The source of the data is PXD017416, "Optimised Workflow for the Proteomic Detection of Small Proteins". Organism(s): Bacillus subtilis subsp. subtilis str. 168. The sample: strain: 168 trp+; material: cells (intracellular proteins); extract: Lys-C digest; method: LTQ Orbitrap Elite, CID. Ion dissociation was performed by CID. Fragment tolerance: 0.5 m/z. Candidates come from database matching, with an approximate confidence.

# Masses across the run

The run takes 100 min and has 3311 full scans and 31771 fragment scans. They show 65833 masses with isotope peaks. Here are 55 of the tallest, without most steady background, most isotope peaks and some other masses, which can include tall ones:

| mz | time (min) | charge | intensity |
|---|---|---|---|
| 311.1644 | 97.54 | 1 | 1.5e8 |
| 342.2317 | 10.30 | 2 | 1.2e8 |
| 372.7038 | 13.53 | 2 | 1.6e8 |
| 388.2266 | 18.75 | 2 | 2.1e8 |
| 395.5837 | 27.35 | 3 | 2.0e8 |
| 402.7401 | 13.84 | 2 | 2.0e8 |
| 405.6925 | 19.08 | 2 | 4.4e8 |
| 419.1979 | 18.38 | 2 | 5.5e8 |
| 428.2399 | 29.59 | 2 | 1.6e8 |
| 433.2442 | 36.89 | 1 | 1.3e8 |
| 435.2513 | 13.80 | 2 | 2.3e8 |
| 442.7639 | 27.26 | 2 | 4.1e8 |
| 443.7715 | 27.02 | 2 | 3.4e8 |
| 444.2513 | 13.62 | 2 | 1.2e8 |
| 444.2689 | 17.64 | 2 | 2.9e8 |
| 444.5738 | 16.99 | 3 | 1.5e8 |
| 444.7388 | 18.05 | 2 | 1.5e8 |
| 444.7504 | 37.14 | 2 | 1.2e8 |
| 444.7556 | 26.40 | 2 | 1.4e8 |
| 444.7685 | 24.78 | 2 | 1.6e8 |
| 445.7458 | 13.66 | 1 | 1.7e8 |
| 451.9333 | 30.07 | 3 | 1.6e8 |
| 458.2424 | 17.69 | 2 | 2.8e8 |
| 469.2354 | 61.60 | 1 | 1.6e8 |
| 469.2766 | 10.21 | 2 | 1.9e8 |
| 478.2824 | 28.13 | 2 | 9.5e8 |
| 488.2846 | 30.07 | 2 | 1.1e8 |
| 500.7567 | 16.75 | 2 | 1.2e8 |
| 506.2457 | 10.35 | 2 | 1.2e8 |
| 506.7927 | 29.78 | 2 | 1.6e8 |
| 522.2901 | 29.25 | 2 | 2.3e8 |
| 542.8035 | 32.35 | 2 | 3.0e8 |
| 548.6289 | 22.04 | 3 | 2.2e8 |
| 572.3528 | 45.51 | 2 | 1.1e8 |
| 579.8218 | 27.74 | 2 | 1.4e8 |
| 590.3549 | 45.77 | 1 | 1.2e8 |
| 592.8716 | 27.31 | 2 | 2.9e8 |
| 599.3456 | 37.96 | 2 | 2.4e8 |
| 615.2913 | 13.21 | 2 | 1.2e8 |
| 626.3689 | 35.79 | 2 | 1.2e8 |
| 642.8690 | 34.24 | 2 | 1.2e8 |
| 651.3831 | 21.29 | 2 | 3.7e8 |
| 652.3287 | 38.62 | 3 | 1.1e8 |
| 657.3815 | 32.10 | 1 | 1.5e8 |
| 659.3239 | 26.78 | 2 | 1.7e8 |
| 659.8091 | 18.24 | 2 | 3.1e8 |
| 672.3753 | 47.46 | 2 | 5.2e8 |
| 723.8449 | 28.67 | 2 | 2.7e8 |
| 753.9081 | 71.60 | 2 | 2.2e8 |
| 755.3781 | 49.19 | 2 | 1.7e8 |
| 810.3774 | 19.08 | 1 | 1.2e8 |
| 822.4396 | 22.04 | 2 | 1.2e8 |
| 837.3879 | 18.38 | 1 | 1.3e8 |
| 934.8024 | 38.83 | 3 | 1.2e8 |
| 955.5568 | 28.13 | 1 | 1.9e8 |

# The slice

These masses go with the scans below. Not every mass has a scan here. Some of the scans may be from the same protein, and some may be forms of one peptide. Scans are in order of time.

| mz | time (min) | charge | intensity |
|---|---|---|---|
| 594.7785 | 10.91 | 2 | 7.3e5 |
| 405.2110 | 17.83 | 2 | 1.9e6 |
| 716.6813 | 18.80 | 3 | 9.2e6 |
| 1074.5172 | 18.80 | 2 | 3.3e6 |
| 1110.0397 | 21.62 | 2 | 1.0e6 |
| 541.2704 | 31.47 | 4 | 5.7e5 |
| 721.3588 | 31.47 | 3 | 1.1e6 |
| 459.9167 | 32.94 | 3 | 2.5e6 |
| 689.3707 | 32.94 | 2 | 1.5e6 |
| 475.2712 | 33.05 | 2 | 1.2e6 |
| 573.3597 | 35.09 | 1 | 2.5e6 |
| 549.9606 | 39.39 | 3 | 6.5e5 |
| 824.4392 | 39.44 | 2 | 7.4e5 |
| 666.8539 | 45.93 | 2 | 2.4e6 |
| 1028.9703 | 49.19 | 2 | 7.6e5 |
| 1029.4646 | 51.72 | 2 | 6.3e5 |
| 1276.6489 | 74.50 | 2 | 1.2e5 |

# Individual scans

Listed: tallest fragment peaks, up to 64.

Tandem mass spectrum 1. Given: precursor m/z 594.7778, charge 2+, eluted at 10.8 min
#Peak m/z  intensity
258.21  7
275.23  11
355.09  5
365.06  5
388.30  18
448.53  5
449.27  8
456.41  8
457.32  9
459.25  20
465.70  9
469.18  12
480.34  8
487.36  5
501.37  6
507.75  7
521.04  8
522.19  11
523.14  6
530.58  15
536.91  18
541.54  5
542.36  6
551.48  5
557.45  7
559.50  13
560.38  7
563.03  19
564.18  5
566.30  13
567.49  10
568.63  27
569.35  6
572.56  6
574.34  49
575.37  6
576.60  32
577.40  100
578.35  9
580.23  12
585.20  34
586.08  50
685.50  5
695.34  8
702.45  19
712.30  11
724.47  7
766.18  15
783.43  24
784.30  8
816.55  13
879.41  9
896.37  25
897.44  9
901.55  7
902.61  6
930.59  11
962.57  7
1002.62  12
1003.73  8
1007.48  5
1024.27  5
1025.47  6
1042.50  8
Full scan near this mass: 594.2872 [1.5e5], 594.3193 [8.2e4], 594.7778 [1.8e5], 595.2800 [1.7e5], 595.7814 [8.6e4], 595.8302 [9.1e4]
Putative IDs:
#1 EENNQDALQK (prob. 0.99)
Protein: Large ribosomal subunit protein bL17 (rplQ, P20277)
Peak identities: y2-NH3 (258.21); y2 (275.23); b3-H2O (355.09); y3 (388.30); y4 or a4 (459.25); y8++ (465.70); b4-H2O (469.18); b4 (487.36); y9++ (530.58); y5 (574.34); y5 13C (575.37); precursor-H2O++ (586.08); y6-NH3 (685.50); y6 (702.45); b6-H2O (712.30); b7-H2O (783.43); y7 (816.55); b8-H2O (896.37); y8 (930.59); b9-NH3 (1025.47)

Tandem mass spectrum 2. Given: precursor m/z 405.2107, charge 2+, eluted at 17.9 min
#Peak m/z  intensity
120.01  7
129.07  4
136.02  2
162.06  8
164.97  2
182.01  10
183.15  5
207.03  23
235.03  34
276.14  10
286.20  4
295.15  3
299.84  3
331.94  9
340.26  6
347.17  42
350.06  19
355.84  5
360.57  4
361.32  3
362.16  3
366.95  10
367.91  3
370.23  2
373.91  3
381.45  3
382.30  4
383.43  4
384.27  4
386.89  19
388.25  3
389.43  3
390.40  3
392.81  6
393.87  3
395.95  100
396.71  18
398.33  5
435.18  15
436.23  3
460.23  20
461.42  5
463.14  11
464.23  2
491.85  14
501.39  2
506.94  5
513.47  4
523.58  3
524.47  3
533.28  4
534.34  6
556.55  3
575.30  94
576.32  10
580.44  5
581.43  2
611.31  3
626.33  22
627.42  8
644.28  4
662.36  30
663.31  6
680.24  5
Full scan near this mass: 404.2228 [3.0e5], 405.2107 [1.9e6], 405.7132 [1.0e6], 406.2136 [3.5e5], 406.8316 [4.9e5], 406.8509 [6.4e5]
Putative IDs:
#1 FSDIATR (prob. 0.98)
Protein: Large ribosomal subunit protein bL17 (rplQ, P20277)
Peak identities: a2 (207.03); b2 (235.03); y2 (276.14); y6++ or b3-H2O (331.94); y3 (347.17); b3 (350.06); precursor-H2O++ (395.95); a4 (435.18); y4 (460.23); y4 13C (461.42); b4 (463.14); b4 13C (464.23); b5 (534.34); y5 (575.30); y5 13C (576.32); y6-H2O (644.28); y6 (662.36); y6 13C (663.31)

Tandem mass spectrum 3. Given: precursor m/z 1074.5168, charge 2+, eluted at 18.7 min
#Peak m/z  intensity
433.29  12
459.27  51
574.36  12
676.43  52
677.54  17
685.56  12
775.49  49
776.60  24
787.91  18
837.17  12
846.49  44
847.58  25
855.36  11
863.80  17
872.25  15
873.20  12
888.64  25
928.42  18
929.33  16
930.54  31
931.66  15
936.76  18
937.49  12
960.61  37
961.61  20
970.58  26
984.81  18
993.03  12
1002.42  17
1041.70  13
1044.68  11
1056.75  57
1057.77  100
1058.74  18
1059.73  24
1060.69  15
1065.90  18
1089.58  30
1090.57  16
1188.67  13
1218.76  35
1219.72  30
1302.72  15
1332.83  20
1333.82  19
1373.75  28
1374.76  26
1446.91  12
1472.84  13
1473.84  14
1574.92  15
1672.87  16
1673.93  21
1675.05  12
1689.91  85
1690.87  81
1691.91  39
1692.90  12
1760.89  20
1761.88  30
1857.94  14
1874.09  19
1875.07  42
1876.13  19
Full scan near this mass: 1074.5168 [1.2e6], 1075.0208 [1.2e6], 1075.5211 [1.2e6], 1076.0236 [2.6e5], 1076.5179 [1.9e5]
Putative IDs:
#1 YIRNEVANEENNQDALQK (prob. 0.99)
Protein: Large ribosomal subunit protein bL17 (rplQ, P20277)
Peak identities: b3 (433.29); y4 (459.27); y5 (574.36); b5 (676.43); b5 13C (677.54); b6 (775.49); b6 13C (776.60); b13++ (787.91); b7 (846.49); b7 13C (847.58); y8 (930.54); y8 13C (931.66); y16++ (936.76); b16++ (937.49); b8 (960.61); b8 13C (961.61); y9 (1059.73); y9 13C (1060.69); precursor-H2O++ (1065.90); b9 (1089.58); b9 13C (1090.57); y10 (1188.67); b10 (1218.76); b10 13C (1219.72); y11 (1302.72); b11 (1332.83); b11 13C (1333.82); y12 (1373.75); y12 13C (1374.76); y13 (1472.84); y13 13C (1473.84); b13 (1574.92); b14-NH3 (1672.87); b14 (1689.91); b14 13C (1690.87); b15 (1760.89); b16 (1874.09)

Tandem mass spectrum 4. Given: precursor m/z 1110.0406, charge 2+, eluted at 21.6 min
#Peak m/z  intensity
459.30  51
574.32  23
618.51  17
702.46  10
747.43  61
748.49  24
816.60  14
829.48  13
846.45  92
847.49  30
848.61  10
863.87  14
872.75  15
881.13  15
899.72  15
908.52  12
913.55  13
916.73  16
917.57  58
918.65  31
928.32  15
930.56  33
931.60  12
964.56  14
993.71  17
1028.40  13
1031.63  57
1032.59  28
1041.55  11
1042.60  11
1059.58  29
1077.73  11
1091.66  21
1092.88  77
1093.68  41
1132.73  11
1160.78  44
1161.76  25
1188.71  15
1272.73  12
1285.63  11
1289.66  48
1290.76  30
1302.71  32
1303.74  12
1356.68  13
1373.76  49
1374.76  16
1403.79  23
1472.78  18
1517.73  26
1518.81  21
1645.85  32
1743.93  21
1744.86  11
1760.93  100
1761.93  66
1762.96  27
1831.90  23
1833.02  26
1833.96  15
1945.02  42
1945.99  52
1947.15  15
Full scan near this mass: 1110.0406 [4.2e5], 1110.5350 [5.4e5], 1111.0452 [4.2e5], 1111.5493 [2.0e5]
Relative to scan 3, the neutral mass is about 71.05 Da heavier. Shared peaks include that scan's y4, y5, y8, y9, y10, y11, y12 and y13. Shifted by that mass: that scan's b5 to 747.43 (b6 here), b6 to 846.45 (b7 here), b7 to 917.57 (b8 here), b8 to 1031.63 (b9 here), b9 to 1160.78 (b10 here).
Putative IDs:
#1 AYIRNEVANEENNQDALQK (prob. 0.99)
Protein: Large ribosomal subunit protein bL17 (rplQ, P20277)
Peak identities: y4 (459.30); y5 (574.32); b5 (618.51); y6 (702.46); b6 (747.43); b6 13C (748.49); y7 (816.60); b7-NH3 (829.48); b7 (846.45); b7 13C (847.49); b15++ (881.13); y8-NH3 (913.55); b16++ (916.73); b8 (917.57); b8 13C (918.65); y8 (930.56); y8 13C (931.60); b9 (1031.63); b9 13C (1032.59); y9-H2O (1041.55); y9-NH3 (1042.60); y9 (1059.58); b10 (1160.78); b10 13C (1161.76); y10 (1188.71); b11-NH3 (1272.73); y11-NH3 (1285.63); b11 (1289.66); b11 13C (1290.76); y11 (1302.71); y11 13C (1303.74); y12-NH3 (1356.68); y12 (1373.76); y12 13C (1374.76); b12 (1403.79); y13 (1472.78); b13 (1517.73); b13 13C (1518.81); b14 (1645.85); b15-NH3 (1743.93); b15-NH3 13C (1744.86); b15 (1760.93); b15 13C (1761.93); b16 (1831.90); b16 13C (1833.02); b17 (1945.02); b17 13C (1945.99)

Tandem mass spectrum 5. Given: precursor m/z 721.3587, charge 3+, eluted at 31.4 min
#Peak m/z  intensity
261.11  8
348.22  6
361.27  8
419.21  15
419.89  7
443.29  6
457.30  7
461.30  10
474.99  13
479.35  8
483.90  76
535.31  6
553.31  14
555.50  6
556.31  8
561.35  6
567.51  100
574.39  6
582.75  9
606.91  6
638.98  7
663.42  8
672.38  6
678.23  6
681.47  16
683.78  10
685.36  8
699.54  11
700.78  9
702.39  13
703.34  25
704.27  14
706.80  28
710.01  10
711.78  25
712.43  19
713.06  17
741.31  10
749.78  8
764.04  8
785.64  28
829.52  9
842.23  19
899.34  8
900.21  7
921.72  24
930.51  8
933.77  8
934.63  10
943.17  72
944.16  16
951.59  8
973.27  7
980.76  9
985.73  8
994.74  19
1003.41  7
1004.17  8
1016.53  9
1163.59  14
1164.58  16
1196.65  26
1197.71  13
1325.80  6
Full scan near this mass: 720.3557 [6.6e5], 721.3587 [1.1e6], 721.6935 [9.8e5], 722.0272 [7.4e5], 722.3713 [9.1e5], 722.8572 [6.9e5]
Putative IDs:
#1 LFSDIATRYEERQGGYTR (prob. 0.90)
Protein: Large ribosomal subunit protein bL17 (rplQ, P20277)
Peak identities: b2 (261.11); b3 (348.22); y4-NH3 (479.35); y8++ (483.90); y5-H2O (535.31); y5 (553.31); y14+++ (567.51); y6 (681.47); y17+++ (683.78); b12++ (741.31); y16++ (951.59); b17-H2O++ (985.73); b17++ (994.74); b10 (1196.65); b10 13C (1197.71); b11 (1325.80)

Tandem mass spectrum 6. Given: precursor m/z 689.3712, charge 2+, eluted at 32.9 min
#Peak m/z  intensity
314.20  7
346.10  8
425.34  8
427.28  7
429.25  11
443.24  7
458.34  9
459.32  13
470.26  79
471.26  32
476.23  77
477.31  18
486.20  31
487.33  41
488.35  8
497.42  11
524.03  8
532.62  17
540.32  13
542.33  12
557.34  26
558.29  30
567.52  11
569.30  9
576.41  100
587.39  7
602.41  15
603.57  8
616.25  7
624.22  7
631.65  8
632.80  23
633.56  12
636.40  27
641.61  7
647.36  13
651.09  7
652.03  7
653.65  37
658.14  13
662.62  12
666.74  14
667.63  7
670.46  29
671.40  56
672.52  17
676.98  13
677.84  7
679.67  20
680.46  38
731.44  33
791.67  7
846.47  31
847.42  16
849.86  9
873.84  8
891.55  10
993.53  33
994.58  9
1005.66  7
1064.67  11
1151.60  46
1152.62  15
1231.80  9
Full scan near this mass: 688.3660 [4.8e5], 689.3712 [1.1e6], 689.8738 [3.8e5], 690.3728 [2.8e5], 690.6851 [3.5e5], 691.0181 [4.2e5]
Putative IDs:
#1 ILSAFDEDLARK (prob. 0.99)
Protein: N5-carboxyaminoimidazole ribonucleotide mutase (purE, P12044)
Peak identities: b3 (314.20); y4 (487.33); y4 13C (488.35); y8++ (497.42); y10++ (576.41); y5 (602.41); y5 13C (603.57); y11++ (632.80); b6 (647.36); precursor-H2O++ (680.46); y6 (731.44); y7 (846.47); y7 13C (847.42); b8 (891.55); y8 (993.53); y8 13C (994.58); y9 (1064.67); y10 (1151.60); y10 13C (1152.62); b11 (1231.80)

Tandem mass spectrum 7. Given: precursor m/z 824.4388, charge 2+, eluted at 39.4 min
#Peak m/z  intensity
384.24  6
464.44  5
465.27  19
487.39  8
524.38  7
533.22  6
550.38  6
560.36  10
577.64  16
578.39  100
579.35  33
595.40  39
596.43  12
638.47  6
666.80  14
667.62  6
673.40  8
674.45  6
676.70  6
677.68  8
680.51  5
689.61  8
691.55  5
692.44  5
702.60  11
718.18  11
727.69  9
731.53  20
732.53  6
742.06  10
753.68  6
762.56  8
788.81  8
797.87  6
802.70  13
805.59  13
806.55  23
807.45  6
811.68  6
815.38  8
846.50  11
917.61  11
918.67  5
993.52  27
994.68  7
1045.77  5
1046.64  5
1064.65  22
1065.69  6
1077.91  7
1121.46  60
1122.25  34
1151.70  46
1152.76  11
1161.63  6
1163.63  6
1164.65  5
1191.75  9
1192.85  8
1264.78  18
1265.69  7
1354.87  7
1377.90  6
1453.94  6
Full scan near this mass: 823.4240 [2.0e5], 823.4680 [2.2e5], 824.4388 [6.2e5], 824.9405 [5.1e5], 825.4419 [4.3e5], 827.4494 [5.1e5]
Against scan 6, the neutral mass is about 270.14 Da heavier. The peaks in common include that scan's y4, y6, y7, y8, y9 and y10. Shifted by that mass: that scan's b6 to 917.61 (b9 here), b8 to 1161.63 (b11 here).
Putative IDs:
#1 AAQILSAFDEDLARK (prob. 0.99)
Protein: N5-carboxyaminoimidazole ribonucleotide mutase (purE, P12044)
Peak identities: b4 (384.24); y4 (487.39); b7-NH3 (638.47); y12-H2O++ (680.51); y12++ (689.61); y6 (731.53); y6 13C (732.53); y13++ (753.68); b8 (802.70); y7 (846.50); b9 (917.61); b9 13C (918.67); y8 (993.52); y8 13C (994.68); y9 (1064.65); y9 13C (1065.69); y10 (1151.70); y10 13C (1152.76); b11 (1161.63); y11 (1264.78); y11 13C (1265.69); y12 (1377.90)

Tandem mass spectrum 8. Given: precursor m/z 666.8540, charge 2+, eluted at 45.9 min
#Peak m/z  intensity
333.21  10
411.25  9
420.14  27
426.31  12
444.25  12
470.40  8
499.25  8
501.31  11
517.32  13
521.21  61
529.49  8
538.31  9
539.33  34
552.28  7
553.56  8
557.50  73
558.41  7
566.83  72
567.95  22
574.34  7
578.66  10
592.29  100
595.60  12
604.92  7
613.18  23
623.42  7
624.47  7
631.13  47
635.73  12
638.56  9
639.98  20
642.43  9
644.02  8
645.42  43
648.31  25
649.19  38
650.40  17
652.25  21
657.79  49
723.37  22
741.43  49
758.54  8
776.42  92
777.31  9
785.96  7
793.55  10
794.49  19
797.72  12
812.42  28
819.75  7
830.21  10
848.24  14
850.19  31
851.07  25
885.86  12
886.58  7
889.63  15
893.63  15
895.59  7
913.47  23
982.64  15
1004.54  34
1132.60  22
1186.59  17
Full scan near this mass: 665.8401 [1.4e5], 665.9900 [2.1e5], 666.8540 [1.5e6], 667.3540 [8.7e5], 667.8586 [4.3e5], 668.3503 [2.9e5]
Putative IDs:
#1 SIQDLIAATSGEK (prob. 0.99)
Protein: Branched-chain amino acid permease BcaP (bcaP, O07576)
Peak identities: y3 (333.21); y4 (420.14); b4 (444.25); y5 (521.21); b5-H2O (539.33); y11++ (566.83); y6-H2O (574.34); y6 (592.29); y12++ (623.42); a6 (642.43); precursor-H2O++ (657.79); b7-H2O (723.37); b7 (741.43); y8 (776.42); y8 13C (777.31); b8-H2O (794.49); b8 (812.42); y9 (889.63); b9-H2O (895.59); b9 (913.47); y10 (1004.54); y11 (1132.60); b12 (1186.59)

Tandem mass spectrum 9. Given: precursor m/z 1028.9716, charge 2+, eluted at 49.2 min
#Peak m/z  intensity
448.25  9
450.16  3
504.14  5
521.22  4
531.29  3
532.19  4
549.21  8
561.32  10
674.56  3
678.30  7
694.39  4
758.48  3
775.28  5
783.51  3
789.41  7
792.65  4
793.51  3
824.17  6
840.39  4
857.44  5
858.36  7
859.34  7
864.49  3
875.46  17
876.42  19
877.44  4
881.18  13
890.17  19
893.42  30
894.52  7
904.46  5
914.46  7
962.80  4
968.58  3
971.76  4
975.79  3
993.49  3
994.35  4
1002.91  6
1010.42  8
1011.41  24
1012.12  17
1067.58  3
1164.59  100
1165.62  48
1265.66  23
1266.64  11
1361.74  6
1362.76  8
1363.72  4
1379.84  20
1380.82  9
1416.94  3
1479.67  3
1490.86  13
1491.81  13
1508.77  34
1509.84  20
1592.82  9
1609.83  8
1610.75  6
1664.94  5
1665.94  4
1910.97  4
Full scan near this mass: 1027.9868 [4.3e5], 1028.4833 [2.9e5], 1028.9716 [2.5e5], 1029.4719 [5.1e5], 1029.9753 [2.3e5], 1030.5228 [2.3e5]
Putative IDs:
#1 DYNGVENTPYDDIISDVK (prob. 0.99)
Protein: SCO1 protein homolog (ypmQ, P54178)
Peak identities: y4 (448.25); b4 (450.16); a5 (521.22); b5-H2O (531.29); b5-NH3 (532.19); b5 (549.21); y5 (561.32); y6 (674.56); b6 (678.30); b7-NH3 (775.28); y7 (789.41); b8-H2O (875.46); b8-NH3 (876.42); b8-NH3 13C (877.44); y16-H2O++ (881.18); y16++ (890.17); b8 (893.42); b8 13C (894.52); y8 (904.46); y9 (1067.58); y10 (1164.59); y10 13C (1165.62); y11 (1265.66); y11 13C (1266.64); y12-H2O (1361.74); y12-NH3 (1362.76); y12-NH3 13C (1363.72); y12 (1379.84); y12 13C (1380.82); b13-NH3 (1479.67); y13 (1508.77); y13 13C (1509.84); b14-NH3 (1592.82); b14 (1609.83); b14 13C (1610.75); y15 (1664.94); y15 13C (1665.94); b17 (1910.97)

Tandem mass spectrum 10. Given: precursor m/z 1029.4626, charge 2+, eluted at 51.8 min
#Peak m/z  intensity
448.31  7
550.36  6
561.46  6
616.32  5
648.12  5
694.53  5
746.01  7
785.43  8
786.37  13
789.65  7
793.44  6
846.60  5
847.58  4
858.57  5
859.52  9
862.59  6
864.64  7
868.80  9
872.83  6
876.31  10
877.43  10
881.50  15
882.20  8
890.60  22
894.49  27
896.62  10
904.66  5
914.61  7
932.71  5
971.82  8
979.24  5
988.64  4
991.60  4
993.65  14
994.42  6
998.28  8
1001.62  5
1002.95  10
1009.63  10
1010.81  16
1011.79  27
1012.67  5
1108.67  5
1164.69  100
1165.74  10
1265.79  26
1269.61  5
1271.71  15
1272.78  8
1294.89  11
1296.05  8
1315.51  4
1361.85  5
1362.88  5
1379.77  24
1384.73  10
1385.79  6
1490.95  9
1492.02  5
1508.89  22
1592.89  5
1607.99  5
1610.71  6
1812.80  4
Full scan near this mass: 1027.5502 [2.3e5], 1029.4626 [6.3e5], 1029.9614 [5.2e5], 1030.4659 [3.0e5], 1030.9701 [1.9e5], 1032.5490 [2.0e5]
Compared with scan 9, the neutral mass is about 0.98 Da heavier. Shared peaks include that scan's y5, y7, y8, y10, y11, y12, y13 and y16++.
Putative IDs:
#1 DYN(+0.98)GVENTPYDDIISDVK (prob. 0.95)
Protein: SCO1 protein homolog (ypmQ, P54178)
Peak identities: y4 (448.31); b5 (550.36); y5 (561.46); y13-H2O++ (746.01); y7 (789.65); b7 (793.44); b8-NH3 (877.43); y16-H2O++ (881.50); y16++ (890.60); b8 (894.49); y8 (904.66); b9 (991.60); y10 (1164.69); y10 13C (1165.74); y11 (1265.79); b11 (1269.61); y12-H2O (1361.85); y12-H2O 13C (1362.88); y12 (1379.77); b12 (1384.73); b12 13C (1385.79); y13 (1508.89); b14-H2O (1592.89); y14 (1607.99); b14 (1610.71); b16 (1812.80)

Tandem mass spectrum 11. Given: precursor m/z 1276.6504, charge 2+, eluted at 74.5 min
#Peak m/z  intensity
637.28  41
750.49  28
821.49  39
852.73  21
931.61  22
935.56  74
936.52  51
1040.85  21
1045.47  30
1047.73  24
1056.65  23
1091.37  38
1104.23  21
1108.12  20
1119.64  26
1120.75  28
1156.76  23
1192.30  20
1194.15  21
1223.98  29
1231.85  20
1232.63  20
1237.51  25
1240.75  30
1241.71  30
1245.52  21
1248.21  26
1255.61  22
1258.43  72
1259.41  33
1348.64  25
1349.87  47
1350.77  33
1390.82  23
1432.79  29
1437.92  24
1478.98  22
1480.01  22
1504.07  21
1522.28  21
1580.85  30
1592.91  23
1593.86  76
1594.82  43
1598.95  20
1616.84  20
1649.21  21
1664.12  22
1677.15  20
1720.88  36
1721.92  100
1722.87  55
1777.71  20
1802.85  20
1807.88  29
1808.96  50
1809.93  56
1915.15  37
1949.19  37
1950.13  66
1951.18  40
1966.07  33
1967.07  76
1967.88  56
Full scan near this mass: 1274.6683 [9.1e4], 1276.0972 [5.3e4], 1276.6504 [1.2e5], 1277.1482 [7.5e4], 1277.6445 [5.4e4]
Putative IDs: unidentified

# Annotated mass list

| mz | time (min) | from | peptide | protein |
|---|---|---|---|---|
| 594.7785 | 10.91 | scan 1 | EENNQDALQK | rplQ |
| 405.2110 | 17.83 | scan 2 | FSDIATR | rplQ |
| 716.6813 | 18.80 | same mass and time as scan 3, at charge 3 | YIRNEVANEENNQDALQK | rplQ |
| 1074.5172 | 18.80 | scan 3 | YIRNEVANEENNQDALQK | rplQ |
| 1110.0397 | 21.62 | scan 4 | AYIRNEVANEENNQDALQK | rplQ |
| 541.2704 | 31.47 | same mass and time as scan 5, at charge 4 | LFSDIATRYEERQGGYTR | rplQ |
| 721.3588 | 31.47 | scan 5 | LFSDIATRYEERQGGYTR | rplQ |
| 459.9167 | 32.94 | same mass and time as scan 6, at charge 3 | ILSAFDEDLARK | purE |
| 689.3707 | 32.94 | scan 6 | ILSAFDEDLARK | purE |
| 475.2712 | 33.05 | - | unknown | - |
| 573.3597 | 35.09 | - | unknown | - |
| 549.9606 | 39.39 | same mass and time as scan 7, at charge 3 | AAQILSAFDEDLARK | purE |
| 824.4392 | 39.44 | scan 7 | AAQILSAFDEDLARK | purE |
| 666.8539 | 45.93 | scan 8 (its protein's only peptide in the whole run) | SIQDLIAATSGEK | bcaP (rests on one peptide) |
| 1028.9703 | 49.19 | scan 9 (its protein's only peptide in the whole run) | DYNGVENTPYDDIISDVK | ypmQ (rests on one peptide) |
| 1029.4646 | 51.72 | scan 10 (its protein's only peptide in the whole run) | DYN(+0.98)GVENTPYDDIISDVK | ypmQ (rests on one peptide) |
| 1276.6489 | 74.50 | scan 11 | unknown | - |

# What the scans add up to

- Scans 1, 2, 3, 4 and 5: 5 peptides of Large ribosomal subunit protein bL17 (rplQ, P20277). These scans cover residues 64-100 of its 120 residues.
- Scans 6 and 7: 2 peptides of N5-carboxyaminoimidazole ribonucleotide mutase (purE, P12044). These scans cover residues 128-142 of its 162 residues.